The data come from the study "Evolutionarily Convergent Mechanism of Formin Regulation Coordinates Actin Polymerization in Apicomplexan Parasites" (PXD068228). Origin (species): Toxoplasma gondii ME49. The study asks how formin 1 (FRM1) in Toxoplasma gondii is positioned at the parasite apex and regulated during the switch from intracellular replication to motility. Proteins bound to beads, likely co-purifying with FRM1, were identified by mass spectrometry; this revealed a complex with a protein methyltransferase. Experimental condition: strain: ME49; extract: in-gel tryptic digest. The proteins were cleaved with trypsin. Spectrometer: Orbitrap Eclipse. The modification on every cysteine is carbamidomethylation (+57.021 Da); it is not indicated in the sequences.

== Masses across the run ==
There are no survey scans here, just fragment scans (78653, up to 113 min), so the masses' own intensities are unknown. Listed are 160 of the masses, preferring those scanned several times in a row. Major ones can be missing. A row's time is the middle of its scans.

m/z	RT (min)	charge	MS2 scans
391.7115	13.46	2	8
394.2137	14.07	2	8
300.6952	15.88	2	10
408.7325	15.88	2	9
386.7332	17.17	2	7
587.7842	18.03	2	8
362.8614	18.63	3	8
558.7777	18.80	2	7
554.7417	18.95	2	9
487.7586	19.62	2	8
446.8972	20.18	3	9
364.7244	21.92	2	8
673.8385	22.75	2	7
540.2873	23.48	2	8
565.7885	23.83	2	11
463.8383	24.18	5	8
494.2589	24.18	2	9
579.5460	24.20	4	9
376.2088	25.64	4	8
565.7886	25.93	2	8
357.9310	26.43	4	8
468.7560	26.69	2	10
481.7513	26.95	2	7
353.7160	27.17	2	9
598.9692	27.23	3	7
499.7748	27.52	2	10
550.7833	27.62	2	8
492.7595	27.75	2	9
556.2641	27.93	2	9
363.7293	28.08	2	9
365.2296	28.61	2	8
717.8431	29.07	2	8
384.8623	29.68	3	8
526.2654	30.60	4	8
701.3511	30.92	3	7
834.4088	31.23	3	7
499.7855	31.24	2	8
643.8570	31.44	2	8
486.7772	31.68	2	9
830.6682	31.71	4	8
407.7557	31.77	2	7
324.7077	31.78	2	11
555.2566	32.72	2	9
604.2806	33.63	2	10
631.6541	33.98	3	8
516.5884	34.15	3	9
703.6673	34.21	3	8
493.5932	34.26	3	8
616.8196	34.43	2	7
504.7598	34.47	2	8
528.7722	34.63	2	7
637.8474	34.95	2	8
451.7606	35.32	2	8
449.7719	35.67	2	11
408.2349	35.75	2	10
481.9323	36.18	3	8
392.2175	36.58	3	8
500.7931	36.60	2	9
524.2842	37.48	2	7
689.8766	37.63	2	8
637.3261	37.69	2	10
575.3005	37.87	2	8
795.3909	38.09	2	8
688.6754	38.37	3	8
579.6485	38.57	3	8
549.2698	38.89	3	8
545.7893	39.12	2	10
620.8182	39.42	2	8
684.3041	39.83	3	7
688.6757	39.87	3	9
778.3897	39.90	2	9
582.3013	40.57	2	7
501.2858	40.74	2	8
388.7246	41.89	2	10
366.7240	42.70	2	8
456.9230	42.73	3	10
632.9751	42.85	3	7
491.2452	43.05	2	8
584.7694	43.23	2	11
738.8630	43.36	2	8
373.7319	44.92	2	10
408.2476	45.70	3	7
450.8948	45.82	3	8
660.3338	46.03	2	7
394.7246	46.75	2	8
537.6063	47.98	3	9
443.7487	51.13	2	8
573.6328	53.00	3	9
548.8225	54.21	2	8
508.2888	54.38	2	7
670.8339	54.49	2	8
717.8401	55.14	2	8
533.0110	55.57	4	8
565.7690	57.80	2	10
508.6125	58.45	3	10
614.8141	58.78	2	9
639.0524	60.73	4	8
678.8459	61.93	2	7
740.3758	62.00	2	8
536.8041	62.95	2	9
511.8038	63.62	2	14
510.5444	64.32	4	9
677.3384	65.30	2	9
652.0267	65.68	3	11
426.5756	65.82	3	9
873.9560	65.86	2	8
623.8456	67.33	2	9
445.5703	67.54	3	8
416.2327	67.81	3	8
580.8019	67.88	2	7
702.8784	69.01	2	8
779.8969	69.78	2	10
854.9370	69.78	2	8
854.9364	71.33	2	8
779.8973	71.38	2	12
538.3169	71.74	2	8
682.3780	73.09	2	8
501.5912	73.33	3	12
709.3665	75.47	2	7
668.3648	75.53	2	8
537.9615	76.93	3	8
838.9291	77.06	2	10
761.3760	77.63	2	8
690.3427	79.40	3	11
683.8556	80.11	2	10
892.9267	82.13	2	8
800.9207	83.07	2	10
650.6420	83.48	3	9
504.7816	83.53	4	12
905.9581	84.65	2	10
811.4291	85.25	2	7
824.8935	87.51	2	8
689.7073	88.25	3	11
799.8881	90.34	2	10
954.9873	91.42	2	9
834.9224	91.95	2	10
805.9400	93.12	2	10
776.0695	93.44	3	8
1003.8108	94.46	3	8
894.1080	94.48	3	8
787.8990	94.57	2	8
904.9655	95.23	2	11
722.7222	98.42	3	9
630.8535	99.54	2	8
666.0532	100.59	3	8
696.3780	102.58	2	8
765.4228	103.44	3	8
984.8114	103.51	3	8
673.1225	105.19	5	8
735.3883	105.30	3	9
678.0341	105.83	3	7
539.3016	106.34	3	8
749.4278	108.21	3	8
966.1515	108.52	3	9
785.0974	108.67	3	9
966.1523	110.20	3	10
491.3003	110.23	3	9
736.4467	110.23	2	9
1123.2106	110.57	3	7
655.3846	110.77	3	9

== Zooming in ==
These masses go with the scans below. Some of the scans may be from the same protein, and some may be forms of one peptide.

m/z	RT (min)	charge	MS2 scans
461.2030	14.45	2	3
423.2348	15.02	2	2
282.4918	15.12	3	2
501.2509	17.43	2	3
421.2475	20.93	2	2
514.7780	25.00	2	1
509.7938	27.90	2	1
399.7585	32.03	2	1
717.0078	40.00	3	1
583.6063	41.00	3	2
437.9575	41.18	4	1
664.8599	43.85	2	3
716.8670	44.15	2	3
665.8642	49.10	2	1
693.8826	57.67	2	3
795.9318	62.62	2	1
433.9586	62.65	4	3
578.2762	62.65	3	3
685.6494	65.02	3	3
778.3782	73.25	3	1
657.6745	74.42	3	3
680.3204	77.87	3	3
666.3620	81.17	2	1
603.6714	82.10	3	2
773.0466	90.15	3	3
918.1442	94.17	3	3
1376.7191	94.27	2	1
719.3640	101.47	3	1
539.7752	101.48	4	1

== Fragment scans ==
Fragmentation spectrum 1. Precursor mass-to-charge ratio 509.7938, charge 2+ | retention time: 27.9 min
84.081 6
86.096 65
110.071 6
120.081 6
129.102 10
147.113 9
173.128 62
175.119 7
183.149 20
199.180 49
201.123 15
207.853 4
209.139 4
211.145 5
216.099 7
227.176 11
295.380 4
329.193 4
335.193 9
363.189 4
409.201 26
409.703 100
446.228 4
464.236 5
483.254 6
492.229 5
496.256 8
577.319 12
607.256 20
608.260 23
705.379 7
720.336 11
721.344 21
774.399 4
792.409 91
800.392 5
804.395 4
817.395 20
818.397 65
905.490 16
Sequence: IISQLESTK [confident]
Source protein: Myosin heavy chain, putative (TGME49_316530, A0A125YNG5)
Annotated peaks: 147.113 y1; 335.193 y3; 464.236 y4; 577.319 y5; 705.379 y6; 792.409 y7; 905.490 y8; 227.176 b2; 129.102 y1-H2O; 446.228 y4-H2O; 774.399 y7-H2O; 199.180 a2; 84.081 imm K-NH3; 86.096 imm L/I
Likely also present: SLPIDESEK (2+), giving 201.123 b2; 363.189 y3; 492.229 y4; 607.256 y5; 720.336 y6; 817.395 y7

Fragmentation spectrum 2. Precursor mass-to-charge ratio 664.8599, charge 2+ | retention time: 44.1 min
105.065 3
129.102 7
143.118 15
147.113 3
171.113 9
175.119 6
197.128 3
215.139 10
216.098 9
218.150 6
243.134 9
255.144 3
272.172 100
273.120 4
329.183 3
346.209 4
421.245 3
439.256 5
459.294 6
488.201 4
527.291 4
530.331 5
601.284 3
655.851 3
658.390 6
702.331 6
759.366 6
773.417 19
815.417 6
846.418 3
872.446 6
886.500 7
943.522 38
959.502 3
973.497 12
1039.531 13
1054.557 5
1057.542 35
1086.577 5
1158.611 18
Sequence: AVSQGLDQALQAK [confident]
Source protein: RRM domain-containing protein (TGME49_254220, S8F7B3)
Annotated peaks: 147.113 y1; 218.150 y2; 346.209 y3; 459.294 y4; 530.331 y5; 658.390 y6; 773.417 y7; 886.500 y8; 943.522 y9; 1158.611 y11; 171.113 b2; 129.102 y1-H2O; 329.183 y3-NH3; 1054.557 y10-NH3; 527.291 y10-H2O++; 143.118 a2; 273.120 SQG internal

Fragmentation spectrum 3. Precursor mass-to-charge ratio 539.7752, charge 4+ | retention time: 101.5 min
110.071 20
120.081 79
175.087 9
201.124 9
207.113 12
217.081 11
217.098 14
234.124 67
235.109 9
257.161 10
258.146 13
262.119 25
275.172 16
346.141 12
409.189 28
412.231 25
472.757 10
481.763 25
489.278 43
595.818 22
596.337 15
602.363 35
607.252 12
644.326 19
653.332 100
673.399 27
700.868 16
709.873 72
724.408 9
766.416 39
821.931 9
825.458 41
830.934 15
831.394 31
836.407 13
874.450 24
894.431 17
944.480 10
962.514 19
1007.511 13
Sequence: NFFSELLDDLHTQAIHQK [confident]
Source protein: Protein SEY1 homolog (TGME49_314970, S8G2I6)
Annotated peaks: 275.172 y2; 412.231 y3; 724.408 y6; 825.458 y7; 962.514 y8; 481.763 y8++; 595.818 y10++; 653.332 y11++; 709.873 y12++; 766.416 y13++; 830.934 y14++; 874.450 y15++; 262.119 b2; 409.189 b3; 257.161 y2-H2O; 258.146 y2-NH3; 472.757 y8-H2O++; 644.326 y11-H2O++; 700.868 y12-H2O++; 821.931 y14-H2O++; 607.252 b5-H2O; 234.124 a2; 207.113 FS-CO internal; 217.081 SE internal; 217.098 FS-H2O internal; 235.109 FS internal; 110.071 imm H; 120.081 imm F

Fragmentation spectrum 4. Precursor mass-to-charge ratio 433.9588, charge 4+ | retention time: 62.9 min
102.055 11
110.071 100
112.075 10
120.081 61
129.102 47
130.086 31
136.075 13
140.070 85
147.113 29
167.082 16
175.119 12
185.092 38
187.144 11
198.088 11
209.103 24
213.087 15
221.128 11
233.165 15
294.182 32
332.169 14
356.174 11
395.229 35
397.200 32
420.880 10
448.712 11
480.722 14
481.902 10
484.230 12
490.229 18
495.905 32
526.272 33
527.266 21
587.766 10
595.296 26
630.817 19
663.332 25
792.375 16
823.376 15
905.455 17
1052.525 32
Sequence: ETNGAAHFLEHMTFK [confident]
Source protein: Peptidase M16 family potein, putative (TGME49_236210, A0A125YS93)
Annotated peaks: 147.113 y1; 294.182 y2; 395.229 y3; 526.272 y4; 663.332 y5; 332.169 y5++; 792.375 y6; 905.455 y7; 1052.525 y8; 595.296 y9++; 397.200 y9+++; 630.817 y10++; 420.880 y10+++; 129.102 y1-H2O; 130.086 y1-NH3; 213.087 b2-H2O; 102.055 a1; 209.103 AH internal; 356.174 AHF internal; 527.266 HFLE internal; 110.071 imm H; 120.081 imm F

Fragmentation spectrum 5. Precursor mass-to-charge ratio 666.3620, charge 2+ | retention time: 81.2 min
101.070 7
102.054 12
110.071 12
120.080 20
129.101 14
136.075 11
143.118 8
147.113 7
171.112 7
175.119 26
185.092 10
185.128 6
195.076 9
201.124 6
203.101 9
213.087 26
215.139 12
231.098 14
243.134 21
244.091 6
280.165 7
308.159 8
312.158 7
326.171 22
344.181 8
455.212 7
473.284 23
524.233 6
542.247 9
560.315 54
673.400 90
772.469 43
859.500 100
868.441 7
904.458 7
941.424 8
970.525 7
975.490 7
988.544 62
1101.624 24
Sequence: ETLESVISGLQR [confident]
Source protein: Myosin heavy chain, putative (TGME49_316530, A0A125YNG5)
Annotated peaks: 175.119 y1; 473.284 y4; 560.315 y5; 673.400 y6; 772.469 y7; 859.500 y8; 988.544 y9; 1101.624 y10; 231.098 b2; 344.181 b3; 970.525 y9-H2O; 213.087 b2-H2O; 326.171 b3-H2O; 455.212 b4-H2O; 542.247 b5-H2O; 102.054 a1; 203.101 a2; 143.118 GL-CO internal; 171.112 GL internal; 201.124 IS internal; 215.139 TL internal; 243.134 LE internal; 101.070 imm Q

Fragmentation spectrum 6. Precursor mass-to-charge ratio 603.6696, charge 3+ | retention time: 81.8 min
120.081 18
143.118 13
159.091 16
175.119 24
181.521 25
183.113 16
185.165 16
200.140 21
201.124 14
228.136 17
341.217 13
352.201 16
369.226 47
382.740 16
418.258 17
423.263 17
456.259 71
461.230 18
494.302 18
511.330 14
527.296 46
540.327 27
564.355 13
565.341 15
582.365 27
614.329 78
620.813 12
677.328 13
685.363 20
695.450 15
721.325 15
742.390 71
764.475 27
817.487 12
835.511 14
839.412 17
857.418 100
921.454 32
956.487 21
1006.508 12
Sequence: QVLVAALSAVDGASASPPR [confident]
Source protein: Protein SEY1 homolog (TGME49_314970, S8G2I6)
Annotated peaks: 175.119 y1; 369.226 y3; 456.259 y4; 527.296 y5; 614.329 y6; 685.363 y7; 742.390 y8; 857.418 y9; 956.487 y10; 228.136 b2; 341.217 b3; 511.330 b5; 582.365 b6; 695.450 b7; 352.201 y3-NH3; 839.412 y9-H2O; 423.263 b4-NH3; 494.302 b5-NH3; 564.355 b6-H2O; 565.341 b6-NH3; 764.475 b8-H2O; 835.511 b9-H2O; 200.140 a2; 183.113 LS-H2O internal; 201.124 LS internal

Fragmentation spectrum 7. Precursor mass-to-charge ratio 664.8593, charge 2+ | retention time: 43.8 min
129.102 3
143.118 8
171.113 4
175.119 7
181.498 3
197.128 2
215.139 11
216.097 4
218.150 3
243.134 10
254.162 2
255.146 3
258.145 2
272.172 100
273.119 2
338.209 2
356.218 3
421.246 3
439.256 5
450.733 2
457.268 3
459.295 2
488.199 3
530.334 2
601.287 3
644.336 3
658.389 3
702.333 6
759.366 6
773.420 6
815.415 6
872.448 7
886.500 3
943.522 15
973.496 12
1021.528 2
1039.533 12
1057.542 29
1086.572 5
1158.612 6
The same precursor as scan 2 and at about the same time. Recurring here: that scan's y2, y4, y5, y6, y7, y8, y9 and y11.
Sequence: AVSQGLDQALQAK [fairly confident]
Source protein: RRM domain-containing protein (TGME49_254220, S8F7B3)
Annotated peaks: 218.150 y2; 459.295 y4; 530.334 y5; 658.389 y6; 773.420 y7; 886.500 y8; 943.522 y9; 1158.612 y11; 171.113 b2; 258.145 b3; 129.102 y1-H2O; 143.118 a2

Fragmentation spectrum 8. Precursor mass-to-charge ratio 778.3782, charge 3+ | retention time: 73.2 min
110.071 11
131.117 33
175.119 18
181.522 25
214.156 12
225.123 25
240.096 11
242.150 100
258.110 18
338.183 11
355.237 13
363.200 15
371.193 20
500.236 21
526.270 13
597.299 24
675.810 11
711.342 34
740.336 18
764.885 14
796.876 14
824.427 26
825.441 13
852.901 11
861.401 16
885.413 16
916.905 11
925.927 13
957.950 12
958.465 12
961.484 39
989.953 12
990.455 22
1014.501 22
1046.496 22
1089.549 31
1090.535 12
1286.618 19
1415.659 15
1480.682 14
Sequence: IQLEQEIENM[+15.9949]GAHLNAYTSR [confident]
Source protein: Peptidase M16 family potein, putative (TGME49_236210, A0A125YS93)
Annotated peaks: 175.119 y1; 363.200 y3; 597.299 y5; 711.342 y6; 824.427 y7; 961.484 y8; 1089.549 y10; 675.810 y12++; 740.336 y13++; 796.876 y14++; 861.401 y15++; 989.953 y17++; 1046.496 y18++; 242.150 b2; 355.237 b3; 1014.501 y9-H2O; 1286.618 y12-CH4SO; 1415.659 y13-CH4SO; 916.905 y16-NH3++; 957.950 y17-CH4SO++; 225.123 b2-NH3; 214.156 a2; 240.096 EQ-H2O internal; 258.110 EQ internal; 371.193 QLE internal; 500.236 LEQE internal; 110.071 imm H; 990.455 y17++ 13C

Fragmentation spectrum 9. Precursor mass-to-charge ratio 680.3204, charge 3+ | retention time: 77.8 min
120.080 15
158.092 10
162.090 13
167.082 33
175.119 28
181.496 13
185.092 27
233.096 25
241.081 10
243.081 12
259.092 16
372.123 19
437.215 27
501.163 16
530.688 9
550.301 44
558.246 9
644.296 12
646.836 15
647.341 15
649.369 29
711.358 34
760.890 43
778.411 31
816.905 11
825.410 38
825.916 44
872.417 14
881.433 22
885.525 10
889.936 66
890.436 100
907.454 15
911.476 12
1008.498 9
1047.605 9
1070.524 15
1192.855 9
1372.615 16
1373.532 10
Sequence: EMEEVERQTEEVIFDR [confident]
Source protein: Peptidase M16 family potein, putative (TGME49_236210, A0A125YS93)
Annotated peaks: 175.119 y1; 437.215 y3; 550.301 y4; 649.369 y5; 778.411 y6; 907.454 y7; 1008.498 y8; 646.836 y10++; 711.358 y11++; 760.890 y12++; 825.410 y13++; 889.936 y14++; 158.092 y1-NH3; 890.436 y7-NH3; 816.905 y13-NH3++; 243.081 b2-H2O; 372.123 b3-H2O; 501.163 b4-H2O; 558.246 b9-NH3++; 233.096 a2; 241.081 EE-H2O internal; 259.092 EE internal; 120.080 imm F; 647.341 y10++ 13C; 825.916 y13++ 13C

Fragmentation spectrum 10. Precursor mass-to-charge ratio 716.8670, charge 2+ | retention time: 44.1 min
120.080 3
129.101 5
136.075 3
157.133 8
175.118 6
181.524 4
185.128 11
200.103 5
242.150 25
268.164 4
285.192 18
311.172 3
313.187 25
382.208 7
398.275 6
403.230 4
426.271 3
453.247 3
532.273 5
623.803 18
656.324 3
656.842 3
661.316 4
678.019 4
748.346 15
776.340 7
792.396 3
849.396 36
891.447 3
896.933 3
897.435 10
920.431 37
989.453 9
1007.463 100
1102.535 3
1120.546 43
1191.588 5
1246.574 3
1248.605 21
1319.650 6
Sequence: LAGALSATSEEVER [confident]
Source protein: Myosin heavy chain, putative (TGME49_316530, A0A125YNG5)
Annotated peaks: 175.118 y1; 403.230 y3; 532.273 y4; 661.316 y5; 748.346 y6; 849.396 y7; 920.431 y8; 1007.463 y9; 1120.546 y10; 1191.588 y11; 1248.605 y12; 1319.650 y13; 185.128 b2; 242.150 b3; 313.187 b4; 426.271 b5; 989.453 y9-H2O; 1102.535 y10-H2O; 157.133 a2; 285.192 a4; 398.275 a5; 200.103 AGA internal

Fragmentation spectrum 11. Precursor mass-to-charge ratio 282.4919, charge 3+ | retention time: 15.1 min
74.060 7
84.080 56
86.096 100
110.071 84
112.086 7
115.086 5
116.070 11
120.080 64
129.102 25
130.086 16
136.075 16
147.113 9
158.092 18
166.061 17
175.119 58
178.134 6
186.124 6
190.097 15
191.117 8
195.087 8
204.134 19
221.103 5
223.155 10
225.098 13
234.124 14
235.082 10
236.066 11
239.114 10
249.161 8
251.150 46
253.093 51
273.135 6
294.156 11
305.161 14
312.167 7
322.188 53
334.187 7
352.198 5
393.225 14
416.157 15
Sequence: LHTTAFR [confident]
Source protein: Peptidase M16 family potein, putative (TGME49_236210, A0A125YS93)
Annotated peaks: 175.119 y1; 322.188 y2; 393.225 y3; 251.150 b2; 352.198 b3; 158.092 y1-NH3; 305.161 y2-NH3; 334.187 b3-H2O; 223.155 a2; 221.103 HT-H2O internal; 239.114 HT internal; 74.060 imm T; 86.096 imm L/I; 110.071 imm H; 112.086 imm R-NH3; 120.080 imm F

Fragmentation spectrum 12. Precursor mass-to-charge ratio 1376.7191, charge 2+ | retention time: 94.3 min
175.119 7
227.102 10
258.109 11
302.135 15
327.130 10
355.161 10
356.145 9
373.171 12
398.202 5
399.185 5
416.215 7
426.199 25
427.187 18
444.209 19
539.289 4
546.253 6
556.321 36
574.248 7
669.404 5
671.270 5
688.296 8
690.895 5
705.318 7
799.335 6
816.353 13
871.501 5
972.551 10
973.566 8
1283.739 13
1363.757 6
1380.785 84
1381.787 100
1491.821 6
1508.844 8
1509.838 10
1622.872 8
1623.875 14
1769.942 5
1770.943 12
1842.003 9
Sequence: SVDAAIPEEAFNQPPTLTTTLPNGIR [confident]
Source protein: Peptidase M16 family potein, putative (TGME49_236210, A0A125YS93)
Annotated peaks: 175.119 y1; 556.321 y5; 669.404 y6; 871.501 y8; 972.551 y9; 1283.739 y12; 1380.785 y13; 690.895 y13++; 1508.844 y14; 1622.872 y15; 1769.942 y16; 302.135 b3; 373.171 b4; 444.209 b5; 1363.757 y13-NH3; 1491.821 y14-NH3; 355.161 b4-H2O; 426.199 b5-H2O; 416.215 a5; 227.102 PE internal; 258.109 DAA internal; 356.145 PEE internal; 574.248 PEEAF internal; 688.296 PEEAFN internal; 1381.787 y13 13C; 1509.838 y14 13C; 1623.875 y15 13C

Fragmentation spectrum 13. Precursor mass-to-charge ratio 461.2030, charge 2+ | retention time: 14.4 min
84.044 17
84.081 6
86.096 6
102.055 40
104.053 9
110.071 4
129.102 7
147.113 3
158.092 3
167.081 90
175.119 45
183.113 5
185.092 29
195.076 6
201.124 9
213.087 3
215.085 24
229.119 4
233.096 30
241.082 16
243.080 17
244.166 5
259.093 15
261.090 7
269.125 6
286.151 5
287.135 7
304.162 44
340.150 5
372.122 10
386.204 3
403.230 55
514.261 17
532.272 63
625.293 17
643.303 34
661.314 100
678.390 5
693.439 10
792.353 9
Sequence: EMEEVER [confident]
Source protein: Peptidase M16 family potein, putative (TGME49_236210, A0A125YS93)
Annotated peaks: 175.119 y1; 304.162 y2; 403.230 y3; 532.272 y4; 661.314 y5; 792.353 y6; 261.090 b2; 158.092 y1-NH3; 286.151 y2-H2O; 287.135 y2-NH3; 386.204 y3-NH3; 514.261 y4-H2O; 643.303 y5-H2O; 243.080 b2-H2O; 372.122 b3-H2O; 102.055 a1; 233.096 a2; 201.124 EV-CO internal; 229.119 EV internal; 241.082 EE-H2O internal; 259.093 EE internal; 84.044 imm E-H2O; 104.053 imm M

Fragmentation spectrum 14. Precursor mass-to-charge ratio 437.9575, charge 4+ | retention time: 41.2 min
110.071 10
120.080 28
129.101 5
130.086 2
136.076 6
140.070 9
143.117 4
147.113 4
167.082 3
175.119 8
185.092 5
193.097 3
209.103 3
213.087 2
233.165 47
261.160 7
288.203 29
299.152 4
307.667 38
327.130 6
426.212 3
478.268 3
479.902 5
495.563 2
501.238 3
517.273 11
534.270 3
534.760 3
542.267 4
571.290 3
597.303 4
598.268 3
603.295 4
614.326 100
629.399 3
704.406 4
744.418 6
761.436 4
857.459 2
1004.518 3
Against scan 4, this peptide measures about 15.99 Da heavier. The peaks in common include scan 4's y1. Moved by the same mass, divided by the ion's charge: scan 4's y4 to 542.267, y9++ to 603.295, y10+++ to 426.212.
Sequence: ETNGAAHFLEHM[+15.9949]TFK [fairly confident]
Source protein: Peptidase M16 family potein, putative (TGME49_236210, A0A125YS93)
Annotated peaks: 147.113 y1; 542.267 y4; 534.760 y8++; 603.295 y9++; 426.212 y10+++; 129.101 y1-H2O; 130.086 y1-NH3; 478.268 y4-CH4SO; 857.459 y7-CH4SO; 1004.518 y8-CH4SO; 213.087 b2-H2O; 327.130 b3-H2O; 110.071 imm H; 120.080 imm F

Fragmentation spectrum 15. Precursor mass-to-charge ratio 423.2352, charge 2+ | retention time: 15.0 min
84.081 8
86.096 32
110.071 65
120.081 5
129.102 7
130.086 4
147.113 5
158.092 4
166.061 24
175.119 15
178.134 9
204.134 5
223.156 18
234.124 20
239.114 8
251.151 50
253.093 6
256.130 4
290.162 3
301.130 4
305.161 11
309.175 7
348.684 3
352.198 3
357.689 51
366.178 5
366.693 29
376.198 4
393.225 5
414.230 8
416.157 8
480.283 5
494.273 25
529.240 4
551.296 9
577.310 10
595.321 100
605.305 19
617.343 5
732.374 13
Same neutral mass as scan 11, at another charge and at about the same time. The peaks in common include scan 11's b2, b3, y1 and y3.
Sequence: LHTTAFR [confident]
Source protein: Peptidase M16 family potein, putative (TGME49_236210, A0A125YS93)
Annotated peaks: 175.119 y1; 393.225 y3; 494.273 y4; 595.321 y5; 732.374 y6; 366.693 y6++; 251.151 b2; 352.198 b3; 158.092 y1-NH3; 305.161 y2-NH3; 376.198 y3-NH3; 577.310 y5-H2O; 357.689 y6-H2O++; 223.156 a2; 414.230 p-H2O++; 239.114 HT internal; 86.096 imm L/I; 110.071 imm H; 120.081 imm F
Likely also present: IDHYLGK (2+), giving 147.113 y1; 204.134 y2; 366.178 b3; 480.283 y4; 529.240 b4; 617.343 y5

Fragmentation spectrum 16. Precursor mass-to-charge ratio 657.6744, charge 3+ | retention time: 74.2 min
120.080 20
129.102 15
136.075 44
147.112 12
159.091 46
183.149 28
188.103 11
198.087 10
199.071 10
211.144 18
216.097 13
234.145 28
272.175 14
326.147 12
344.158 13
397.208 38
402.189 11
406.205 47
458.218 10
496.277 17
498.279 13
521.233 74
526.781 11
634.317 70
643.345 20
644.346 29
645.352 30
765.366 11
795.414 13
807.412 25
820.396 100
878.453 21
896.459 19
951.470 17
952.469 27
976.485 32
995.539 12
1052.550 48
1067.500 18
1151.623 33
Sequence: LPFHQTATVGVWIDSGSR [confident]
Source protein: Peptidase M16 family potein, putative (TGME49_236210, A0A125YS93)
Annotated peaks: 406.205 y4; 521.233 y5; 634.317 y6; 820.396 y7; 976.485 y9; 807.412 y15++; 211.144 b2; 795.414 b7; 896.459 b8; 995.539 b9; 1052.550 b10; 526.781 b10++; 1151.623 b11; 402.189 y7-NH3++; 878.453 b8-H2O; 183.149 a2; 120.080 imm F; 159.091 imm W

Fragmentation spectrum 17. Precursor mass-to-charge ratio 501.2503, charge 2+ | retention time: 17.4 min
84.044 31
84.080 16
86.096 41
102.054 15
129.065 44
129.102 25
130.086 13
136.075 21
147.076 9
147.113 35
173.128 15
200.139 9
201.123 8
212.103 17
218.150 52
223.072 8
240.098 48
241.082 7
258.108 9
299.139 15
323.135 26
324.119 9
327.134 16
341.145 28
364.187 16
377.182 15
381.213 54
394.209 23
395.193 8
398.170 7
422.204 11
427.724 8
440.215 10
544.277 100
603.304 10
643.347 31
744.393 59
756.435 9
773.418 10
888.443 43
Sequence: EQTVYYAK [confident]
Source protein: Peptidase M16 family potein, putative (TGME49_236210, A0A125YS93)
Annotated peaks: 147.113 y1; 218.150 y2; 381.213 y3; 544.277 y4; 643.347 y5; 744.393 y6; 258.108 b2; 129.102 y1-H2O; 130.086 y1-NH3; 200.139 y2-H2O; 201.123 y2-NH3; 364.187 y3-NH3; 427.724 y7-H2O++; 240.098 b2-H2O; 241.082 b2-NH3; 341.145 b3-H2O; 440.215 b4-H2O; 102.054 a1; 299.139 YY-CO internal; 327.134 YY internal; 398.170 YYA internal; 84.044 imm E-H2O; 84.080 imm K-NH3; 136.075 imm Y

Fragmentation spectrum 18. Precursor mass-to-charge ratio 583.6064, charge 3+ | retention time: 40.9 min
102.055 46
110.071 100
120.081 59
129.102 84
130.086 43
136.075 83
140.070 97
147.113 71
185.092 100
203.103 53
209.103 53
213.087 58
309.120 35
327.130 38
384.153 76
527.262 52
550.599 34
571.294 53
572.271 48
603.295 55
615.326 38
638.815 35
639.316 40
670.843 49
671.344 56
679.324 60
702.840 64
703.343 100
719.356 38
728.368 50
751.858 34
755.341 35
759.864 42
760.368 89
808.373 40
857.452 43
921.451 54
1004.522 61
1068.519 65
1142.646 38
Compared with scan 4, this peptide measures about 15.99 Da heavier. Shared peaks include that scan's y1. Moved by the same mass, divided by the ion's charge: that scan's y5 to 679.324, y6 to 808.373, y7 to 921.451, y8 to 1068.519, y9++ to 603.295.
Sequence: ETNGAAHFLEHM[+15.9949]TFK [confident]
Source protein: Peptidase M16 family potein, putative (TGME49_236210, A0A125YS93)
Annotated peaks: 147.113 y1; 679.324 y5; 808.373 y6; 921.451 y7; 1068.519 y8; 603.295 y9++; 638.815 y10++; 702.840 y12++; 759.864 y13++; 129.102 y1-H2O; 130.086 y1-NH3; 615.326 y5-CH4SO; 857.452 y7-CH4SO; 1004.522 y8-CH4SO; 571.294 y9-CH4SO++; 670.843 y12-CH4SO++; 213.087 b2-H2O; 327.130 b3-H2O; 384.153 b4-H2O; 102.055 a1; 203.103 a2; 209.103 AH internal; 527.262 HFLE internal; 110.071 imm H; 120.081 imm F; 639.316 y10++ 13C; 671.344 y12-CH4SO++ 13C; 703.343 y12++ 13C

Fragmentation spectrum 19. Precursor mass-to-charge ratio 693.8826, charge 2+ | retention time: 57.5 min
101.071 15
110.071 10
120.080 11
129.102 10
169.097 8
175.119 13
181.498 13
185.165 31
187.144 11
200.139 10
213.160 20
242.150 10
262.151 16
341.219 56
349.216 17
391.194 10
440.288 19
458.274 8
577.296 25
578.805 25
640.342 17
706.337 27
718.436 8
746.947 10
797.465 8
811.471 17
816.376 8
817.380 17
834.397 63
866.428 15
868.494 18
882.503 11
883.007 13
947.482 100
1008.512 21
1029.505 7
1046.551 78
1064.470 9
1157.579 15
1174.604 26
Sequence: VLQVIQESVESR [confident]
Source protein: RRM domain-containing protein (TGME49_254220, S8F7B3)
Annotated peaks: 175.119 y1; 262.151 y2; 391.194 y3; 577.296 y5; 706.337 y6; 834.397 y7; 947.482 y8; 1046.551 y9; 1174.604 y10; 213.160 b2; 341.219 b3; 440.288 b4; 1157.579 y10-NH3; 578.805 y10-H2O++; 185.165 a2; 242.150 LQ internal; 101.071 imm Q

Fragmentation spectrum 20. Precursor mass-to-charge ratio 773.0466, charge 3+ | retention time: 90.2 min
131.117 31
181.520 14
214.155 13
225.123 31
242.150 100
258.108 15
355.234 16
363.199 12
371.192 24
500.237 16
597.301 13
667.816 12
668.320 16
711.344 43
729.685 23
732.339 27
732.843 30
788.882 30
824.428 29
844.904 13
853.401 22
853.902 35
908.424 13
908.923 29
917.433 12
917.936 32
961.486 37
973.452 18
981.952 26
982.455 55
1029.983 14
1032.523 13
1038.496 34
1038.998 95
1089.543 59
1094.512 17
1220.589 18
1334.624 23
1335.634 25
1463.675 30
Against scan 8, the neutral mass is about 15.99 Da lighter. The peaks in common include scan 8's b2, b3, y3, y5, y6, y7, y8 and y10. Moved by the same mass, divided by the ion's charge: scan 8's y12++ to 667.816, y13++ to 732.339, y14++ to 788.882, y15++ to 853.401, y17++ to 981.952.
Sequence: IQLEQEIENMGAHLNAYTSR [confident]
Source protein: Peptidase M16 family potein, putative (TGME49_236210, A0A125YS93)
Annotated peaks: 363.199 y3; 597.301 y5; 711.344 y6; 824.428 y7; 961.486 y8; 1032.523 y9; 1089.543 y10; 1220.589 y11; 1334.624 y12; 667.816 y12++; 1463.675 y13; 732.339 y13++; 788.882 y14++; 853.401 y15++; 917.433 y16++; 981.952 y17++; 1038.496 y18++; 242.150 b2; 355.234 b3; 908.424 y16-H2O++; 908.923 y16-NH3++; 1029.983 y18-NH3++; 225.123 b2-NH3; 214.155 a2; 258.108 EQ internal; 371.192 QLE internal; 500.237 LEQE internal; 668.320 y12++ 13C; 732.843 y13++ 13C; 853.902 y15++ 13C; 982.455 y17++ 13C; 1335.634 y12 13C

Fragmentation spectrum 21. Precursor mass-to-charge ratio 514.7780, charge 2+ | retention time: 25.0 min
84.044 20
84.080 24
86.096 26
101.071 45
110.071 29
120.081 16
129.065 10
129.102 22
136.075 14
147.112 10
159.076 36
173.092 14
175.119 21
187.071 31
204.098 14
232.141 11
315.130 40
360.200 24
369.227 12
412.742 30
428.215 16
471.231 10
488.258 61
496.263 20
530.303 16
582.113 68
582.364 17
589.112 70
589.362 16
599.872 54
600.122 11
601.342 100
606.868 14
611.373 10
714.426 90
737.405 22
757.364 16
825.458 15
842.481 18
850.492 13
Sequence: DAQLLQQGR [confident]
Source protein: Protein SEY1 homolog (TGME49_314970, S8G2I6)
Annotated peaks: 175.119 y1; 232.141 y2; 360.200 y3; 488.258 y4; 601.342 y5; 714.426 y6; 842.481 y7; 187.071 b2; 315.130 b3; 428.215 b4; 471.231 y4-NH3; 825.458 y7-NH3; 159.076 a2; 84.044 imm Q-NH3; 86.096 imm L/I; 101.071 imm Q

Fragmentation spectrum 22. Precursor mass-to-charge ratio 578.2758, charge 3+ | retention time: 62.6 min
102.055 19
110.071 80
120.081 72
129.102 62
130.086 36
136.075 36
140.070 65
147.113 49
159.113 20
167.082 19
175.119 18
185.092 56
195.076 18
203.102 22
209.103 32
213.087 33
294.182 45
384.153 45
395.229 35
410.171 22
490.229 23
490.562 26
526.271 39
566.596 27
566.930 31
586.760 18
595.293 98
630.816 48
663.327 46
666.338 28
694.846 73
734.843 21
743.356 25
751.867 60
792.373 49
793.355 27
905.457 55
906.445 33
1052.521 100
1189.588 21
Same neutral mass as scan 4, in a different charge state and at about the same time. Recurring here: that scan's y3, y4, y5, y6, y7, y8, y9++ and y10++.
Sequence: ETNGAAHFLEHMTFK [confident]
Source protein: Peptidase M16 family potein, putative (TGME49_236210, A0A125YS93)
Annotated peaks: 147.113 y1; 294.182 y2; 395.229 y3; 526.271 y4; 663.327 y5; 792.373 y6; 905.457 y7; 1052.521 y8; 1189.588 y9; 595.293 y9++; 630.816 y10++; 666.338 y11++; 694.846 y12++; 751.867 y13++; 129.102 y1-H2O; 130.086 y1-NH3; 743.356 y13-NH3++; 213.087 b2-H2O; 384.153 b4-H2O; 102.055 a1; 203.102 a2; 209.103 AH internal; 110.071 imm H; 120.081 imm F

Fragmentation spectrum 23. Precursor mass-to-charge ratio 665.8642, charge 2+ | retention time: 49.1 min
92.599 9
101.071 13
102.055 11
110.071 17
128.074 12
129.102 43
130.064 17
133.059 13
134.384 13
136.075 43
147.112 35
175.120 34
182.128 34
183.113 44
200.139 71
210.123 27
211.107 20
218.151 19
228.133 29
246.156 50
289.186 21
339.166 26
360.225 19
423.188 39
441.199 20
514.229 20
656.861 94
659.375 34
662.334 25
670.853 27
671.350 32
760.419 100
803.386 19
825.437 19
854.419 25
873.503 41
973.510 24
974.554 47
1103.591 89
Sequence: QVETLTAEVAAAK [confident]
Source protein: Myosin heavy chain, putative (TGME49_316530, A0A125YNG5)
Annotated peaks: 147.112 y1; 218.151 y2; 289.186 y3; 360.225 y4; 659.375 y7; 760.419 y8; 873.503 y9; 974.554 y10; 1103.591 y11; 228.133 b2; 129.102 y1-H2O; 210.123 b2-H2O; 211.107 b2-NH3; 339.166 b3-H2O; 441.199 b4-NH3; 854.419 b8-H2O; 101.071 a1; 200.139 a2; 656.861 p-H2O++; 102.055 imm E

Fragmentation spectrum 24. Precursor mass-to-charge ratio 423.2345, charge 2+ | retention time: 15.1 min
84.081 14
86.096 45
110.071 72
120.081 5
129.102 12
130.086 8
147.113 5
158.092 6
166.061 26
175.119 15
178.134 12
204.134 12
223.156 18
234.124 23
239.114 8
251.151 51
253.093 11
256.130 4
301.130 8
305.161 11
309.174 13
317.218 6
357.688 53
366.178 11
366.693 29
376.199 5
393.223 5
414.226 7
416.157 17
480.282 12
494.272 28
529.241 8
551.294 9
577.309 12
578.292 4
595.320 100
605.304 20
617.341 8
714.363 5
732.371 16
Same neutral mass as scan 11, at another charge and at about the same time. Shared peaks include scan 11's b2, y1 and y3.
Sequence: LHTTAFR [confident]
Source protein: Peptidase M16 family potein, putative (TGME49_236210, A0A125YS93)
Annotated peaks: 175.119 y1; 393.223 y3; 494.272 y4; 595.320 y5; 366.693 y6++; 251.151 b2; 158.092 y1-NH3; 305.161 y2-NH3; 376.199 y3-NH3; 577.309 y5-H2O; 578.292 y5-NH3; 714.363 y6-H2O; 357.688 y6-H2O++; 223.156 a2; 414.226 p-H2O++; 239.114 HT internal; 86.096 imm L/I; 110.071 imm H; 120.081 imm F
Likely also present: IDHYLGK (2+), giving 147.113 y1; 204.134 y2; 317.218 y3; 366.178 b3; 480.282 y4; 529.241 b4; 617.341 y5; 732.371 y6

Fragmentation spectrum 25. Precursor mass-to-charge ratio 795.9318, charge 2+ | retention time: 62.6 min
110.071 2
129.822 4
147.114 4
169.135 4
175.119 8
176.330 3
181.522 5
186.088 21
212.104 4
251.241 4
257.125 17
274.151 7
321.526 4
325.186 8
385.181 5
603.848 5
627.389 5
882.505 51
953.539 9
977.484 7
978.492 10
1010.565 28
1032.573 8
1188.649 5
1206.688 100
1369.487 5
Sequence: ANAQPVGAPSAPELLR [confident]
Source protein: Myosin heavy chain, putative (TGME49_316530, A0A125YNG5)
Annotated peaks: 175.119 y1; 627.389 y5; 882.505 y8; 953.539 y9; 1010.565 y10; 1206.688 y12; 603.848 y12++; 186.088 b2; 257.125 b3; 385.181 b4; 325.186 QPV internal

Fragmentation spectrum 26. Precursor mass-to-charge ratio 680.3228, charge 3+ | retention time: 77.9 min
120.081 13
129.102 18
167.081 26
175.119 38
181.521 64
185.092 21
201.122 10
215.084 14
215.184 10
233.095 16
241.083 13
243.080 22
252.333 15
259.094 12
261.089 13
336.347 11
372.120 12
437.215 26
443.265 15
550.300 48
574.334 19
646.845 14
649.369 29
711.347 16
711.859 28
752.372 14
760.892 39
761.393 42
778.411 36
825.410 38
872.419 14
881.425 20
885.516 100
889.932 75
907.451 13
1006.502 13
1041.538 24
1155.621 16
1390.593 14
The same precursor as scan 9 and at about the same time. Recurring here: that scan's y4, y5, y6, y7, y11++, y12++, y13++ and y14++.
Sequence: EMEEVERQTEEVIFDR [fairly confident]
Source protein: Peptidase M16 family potein, putative (TGME49_236210, A0A125YS93)
Annotated peaks: 175.119 y1; 437.215 y3; 550.300 y4; 649.369 y5; 778.411 y6; 907.451 y7; 711.347 y11++; 760.892 y12++; 825.410 y13++; 889.932 y14++; 261.089 b2; 1390.593 b11; 761.393 y6-NH3; 752.372 y12-NH3++; 881.425 y14-NH3++; 243.080 b2-H2O; 372.120 b3-H2O; 233.095 a2; 241.083 EE-H2O internal; 259.094 EE internal; 120.081 imm F

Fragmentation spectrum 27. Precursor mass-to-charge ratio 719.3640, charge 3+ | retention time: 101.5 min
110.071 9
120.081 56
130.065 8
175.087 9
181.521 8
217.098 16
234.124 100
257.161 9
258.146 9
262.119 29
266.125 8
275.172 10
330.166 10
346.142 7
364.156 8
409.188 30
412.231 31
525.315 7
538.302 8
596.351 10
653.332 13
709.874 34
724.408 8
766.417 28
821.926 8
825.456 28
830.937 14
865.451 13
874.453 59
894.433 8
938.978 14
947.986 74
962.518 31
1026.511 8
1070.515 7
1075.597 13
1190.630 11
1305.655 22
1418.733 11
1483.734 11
The same neutral mass as scan 3, at another charge and at about the same time. Shared peaks include scan 3's y6, y7, y8, y11++, y12++, y13++, y14++ and y15++.
Sequence: NFFSELLDDLHTQAIHQK [confident]
Source protein: Protein SEY1 homolog (TGME49_314970, S8G2I6)
Annotated peaks: 275.172 y2; 412.231 y3; 525.315 y4; 596.351 y5; 724.408 y6; 825.456 y7; 962.518 y8; 1075.597 y9; 538.302 y9++; 1190.630 y10; 1305.655 y11; 653.332 y11++; 1418.733 y12; 709.874 y12++; 766.417 y13++; 830.937 y14++; 874.453 y15++; 947.986 y16++; 262.119 b2; 409.188 b3; 257.161 y2-H2O; 258.146 y2-NH3; 821.926 y14-H2O++; 865.451 y15-H2O++; 938.978 y16-H2O++; 234.124 a2; 266.125 HQ internal; 330.166 SEL internal; 110.071 imm H; 120.081 imm F

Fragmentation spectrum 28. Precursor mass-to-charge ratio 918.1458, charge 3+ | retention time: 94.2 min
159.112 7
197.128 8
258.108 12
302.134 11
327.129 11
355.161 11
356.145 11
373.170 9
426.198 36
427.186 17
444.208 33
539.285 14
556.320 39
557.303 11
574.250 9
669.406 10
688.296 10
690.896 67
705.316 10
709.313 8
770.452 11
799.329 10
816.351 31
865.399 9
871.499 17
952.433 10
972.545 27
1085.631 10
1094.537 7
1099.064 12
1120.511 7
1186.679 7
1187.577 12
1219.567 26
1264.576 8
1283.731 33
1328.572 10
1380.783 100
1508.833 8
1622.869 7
Same neutral mass as scan 12, in a different charge state and at about the same time. Recurring here: that scan's y5, y6, y8, y9, y12, y13, y13++ and y14.
Sequence: SVDAAIPEEAFNQPPTLTTTLPNGIR [confident]
Source protein: Peptidase M16 family potein, putative (TGME49_236210, A0A125YS93)
Annotated peaks: 556.320 y5; 669.406 y6; 770.452 y7; 871.499 y8; 972.545 y9; 1085.631 y10; 1186.679 y11; 1283.731 y12; 1380.783 y13; 690.896 y13++; 1508.833 y14; 302.134 b3; 373.170 b4; 444.208 b5; 355.161 b4-H2O; 426.198 b5-H2O; 539.285 b6-H2O; 159.112 a2; 258.108 DAA internal; 356.145 PEE internal; 574.250 PEEAF internal; 688.296 PEEAFN internal
Likely also present: LTTPTYGDLNHLVSAAM[+15.9949]SGVTCCLR (3+), giving 709.313 y5; 865.399 y7; 952.433 y8; 1328.572 y12

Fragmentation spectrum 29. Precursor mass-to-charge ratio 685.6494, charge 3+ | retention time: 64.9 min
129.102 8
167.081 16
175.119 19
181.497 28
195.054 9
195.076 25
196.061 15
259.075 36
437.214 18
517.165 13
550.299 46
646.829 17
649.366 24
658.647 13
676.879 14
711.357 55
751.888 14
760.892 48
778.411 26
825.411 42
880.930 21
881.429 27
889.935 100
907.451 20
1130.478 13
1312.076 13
Against scan 26, this peptide measures about 15.98 Da heavier. The peaks in common include that scan's y4, y5, y6, y7, y11++, y12++, y13++ and y14++.
Sequence: EM[+15.9949]EEVERQTEEVIFDR [confident]
Source protein: Peptidase M16 family potein, putative (TGME49_236210, A0A125YS93)
Annotated peaks: 175.119 y1; 437.214 y3; 550.299 y4; 649.366 y5; 778.411 y6; 907.451 y7; 646.829 y10++; 711.357 y11++; 760.892 y12++; 825.411 y13++; 889.935 y14++; 751.888 y12-H2O++; 880.930 y14-H2O++; 881.429 y14-NH3++; 259.075 b2-H2O; 517.165 b4-H2O; 1130.478 b9-H2O

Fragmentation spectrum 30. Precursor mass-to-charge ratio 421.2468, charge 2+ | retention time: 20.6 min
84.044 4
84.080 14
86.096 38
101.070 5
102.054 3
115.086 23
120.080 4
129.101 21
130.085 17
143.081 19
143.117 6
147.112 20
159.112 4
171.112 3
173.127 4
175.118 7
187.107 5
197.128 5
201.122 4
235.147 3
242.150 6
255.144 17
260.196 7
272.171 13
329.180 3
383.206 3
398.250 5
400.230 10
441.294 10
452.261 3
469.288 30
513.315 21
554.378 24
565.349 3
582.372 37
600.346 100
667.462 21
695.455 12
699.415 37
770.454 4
Sequence: AAVSLQPR [confident]
Source protein: Protein SEY1 homolog (TGME49_314970, S8G2I6)
Annotated peaks: 175.118 y1; 272.171 y2; 400.230 y3; 513.315 y4; 600.346 y5; 699.415 y6; 770.454 y7; 143.081 b2; 242.150 b3; 329.180 b4; 255.144 y2-NH3; 383.206 y3-NH3; 115.086 a2; 143.117 AV-CO internal; 159.112 VS-CO internal; 171.112 AV internal; 173.127 SL-CO internal; 187.107 VS internal; 201.122 SL internal; 84.044 imm Q-NH3; 86.096 imm L/I; 101.070 imm Q

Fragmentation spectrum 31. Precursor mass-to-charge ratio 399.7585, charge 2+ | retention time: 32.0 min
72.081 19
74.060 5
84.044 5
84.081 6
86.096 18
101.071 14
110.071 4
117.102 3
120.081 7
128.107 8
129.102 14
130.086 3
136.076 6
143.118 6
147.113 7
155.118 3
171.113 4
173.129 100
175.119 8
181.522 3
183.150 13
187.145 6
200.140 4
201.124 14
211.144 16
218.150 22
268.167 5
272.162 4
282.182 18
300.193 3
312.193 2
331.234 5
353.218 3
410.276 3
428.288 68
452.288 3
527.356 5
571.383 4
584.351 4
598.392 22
Sequence: TVAVPLAK [confident]
Source protein: Protein SEY1 homolog (TGME49_314970, S8G2I6)
Annotated peaks: 147.113 y1; 218.150 y2; 331.234 y3; 428.288 y4; 527.356 y5; 598.392 y6; 201.124 b2; 272.162 b3; 129.102 y1-H2O; 130.086 y1-NH3; 200.140 y2-H2O; 410.276 y4-H2O; 353.218 b4-H2O; 74.060 a1; 173.129 a2; 143.118 VA-CO internal; 171.113 VA internal; 183.150 PL-CO internal; 211.144 PL internal; 268.167 AVP internal; 282.182 PLA internal; 72.081 imm V; 84.081 imm K-NH3; 86.096 imm L/I

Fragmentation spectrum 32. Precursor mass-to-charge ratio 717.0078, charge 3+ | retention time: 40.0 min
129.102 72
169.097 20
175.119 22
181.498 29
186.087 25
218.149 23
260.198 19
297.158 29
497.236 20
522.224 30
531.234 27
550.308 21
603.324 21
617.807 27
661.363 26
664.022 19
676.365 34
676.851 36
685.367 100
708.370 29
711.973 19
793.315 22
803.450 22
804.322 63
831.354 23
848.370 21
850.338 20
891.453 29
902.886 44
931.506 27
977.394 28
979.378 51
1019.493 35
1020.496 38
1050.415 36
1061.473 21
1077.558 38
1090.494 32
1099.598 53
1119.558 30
Sequence: KGDSASSCGEAPAQAETLEIK [fairly confident]
Source protein: Myosin heavy chain, putative (TGME49_316530, A0A125YNG5)
Annotated peaks: 260.198 y2; 803.450 y7; 931.506 y8; 1099.598 y10; 550.308 y10++; 793.315 b8; 850.338 b9; 979.378 b10; 1050.415 b11; 129.102 y1-H2O; 169.097 b2-NH3; 297.158 PAQ internal; 497.236 PAQAE internal

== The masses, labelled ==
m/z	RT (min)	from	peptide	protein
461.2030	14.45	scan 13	EMEEVER	Peptidase M16 family potein, putative (A0A125YS93)
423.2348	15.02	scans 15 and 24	LHTTAFR	Peptidase M16 family potein, putative (A0A125YS93)
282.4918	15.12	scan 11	LHTTAFR	Peptidase M16 family potein, putative (A0A125YS93)
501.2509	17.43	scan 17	EQTVYYAK	Peptidase M16 family potein, putative (A0A125YS93)
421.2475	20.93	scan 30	AAVSLQPR	Protein SEY1 homolog (S8G2I6)
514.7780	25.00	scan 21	DAQLLQQGR	Protein SEY1 homolog (S8G2I6)
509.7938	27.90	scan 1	IISQLESTK	Myosin heavy chain, putative (A0A125YNG5)
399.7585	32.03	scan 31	TVAVPLAK	Protein SEY1 homolog (S8G2I6)
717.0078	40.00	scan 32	KGDSASSCGEAPAQAETLEIK	Myosin heavy chain, putative (A0A125YNG5)
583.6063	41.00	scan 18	ETNGAAHFLEHM[+15.9949]TFK	Peptidase M16 family potein, putative (A0A125YS93)
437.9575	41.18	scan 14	ETNGAAHFLEHM[+15.9949]TFK	Peptidase M16 family potein, putative (A0A125YS93)
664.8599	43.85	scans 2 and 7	AVSQGLDQALQAK	RRM domain-containing protein (S8F7B3)
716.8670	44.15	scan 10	LAGALSATSEEVER	Myosin heavy chain, putative (A0A125YNG5)
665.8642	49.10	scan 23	QVETLTAEVAAAK	Myosin heavy chain, putative (A0A125YNG5)
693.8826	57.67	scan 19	VLQVIQESVESR	RRM domain-containing protein (S8F7B3)
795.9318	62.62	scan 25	ANAQPVGAPSAPELLR	Myosin heavy chain, putative (A0A125YNG5)
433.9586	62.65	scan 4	ETNGAAHFLEHMTFK	Peptidase M16 family potein, putative (A0A125YS93)
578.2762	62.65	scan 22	ETNGAAHFLEHMTFK	Peptidase M16 family potein, putative (A0A125YS93)
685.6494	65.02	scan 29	EM[+15.9949]EEVERQTEEVIFDR	Peptidase M16 family potein, putative (A0A125YS93)
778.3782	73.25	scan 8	IQLEQEIENM[+15.9949]GAHLNAYTSR	Peptidase M16 family potein, putative (A0A125YS93)
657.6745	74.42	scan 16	LPFHQTATVGVWIDSGSR	Peptidase M16 family potein, putative (A0A125YS93)
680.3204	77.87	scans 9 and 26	EMEEVERQTEEVIFDR	Peptidase M16 family potein, putative (A0A125YS93)
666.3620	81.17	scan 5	ETLESVISGLQR	Myosin heavy chain, putative (A0A125YNG5)
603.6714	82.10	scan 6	QVLVAALSAVDGASASPPR	Protein SEY1 homolog (S8G2I6)
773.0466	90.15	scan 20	IQLEQEIENMGAHLNAYTSR	Peptidase M16 family potein, putative (A0A125YS93)
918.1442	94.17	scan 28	SVDAAIPEEAFNQPPTLTTTLPNGIR	Peptidase M16 family potein, putative (A0A125YS93)
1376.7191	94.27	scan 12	SVDAAIPEEAFNQPPTLTTTLPNGIR	Peptidase M16 family potein, putative (A0A125YS93)
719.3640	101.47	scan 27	NFFSELLDDLHTQAIHQK	Protein SEY1 homolog (S8G2I6)
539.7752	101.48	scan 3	NFFSELLDDLHTQAIHQK	Protein SEY1 homolog (S8G2I6)

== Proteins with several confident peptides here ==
- Scans 1, 5, 10, 23, 25 and 32: 6 peptides of Myosin heavy chain, putative (TGME49_316530, A0A125YNG5). These scans cover residues 52-67, 240-251, 441-454, 468-488, 502-510 and 613-625 of its 830 residues.
- Scans 2, 7 and 19: 2 peptides of RRM domain-containing protein (TGME49_254220, S8F7B3). These scans cover residues 235-247 and 383-394 of its 826 residues.
- Scans 3, 6, 21, 27, 30 and 31: 5 peptides of Protein SEY1 homolog (TGME49_314970, S8G2I6). These scans cover residues 704-721, 732-740, 813-839 and 875-882 of its 893 residues.
- Scans 4, 8, 9, 11, 12, 13, 14, 15, 16, 17, 18, 20, 22, 24, 26, 28 and 29: 8 peptides of Peptidase M16 family potein, putative (TGME49_236210, A0A125YS93). These scans cover residues 54-79, 85-102, 107-121, 129-156 and 193-215 of its 509 residues.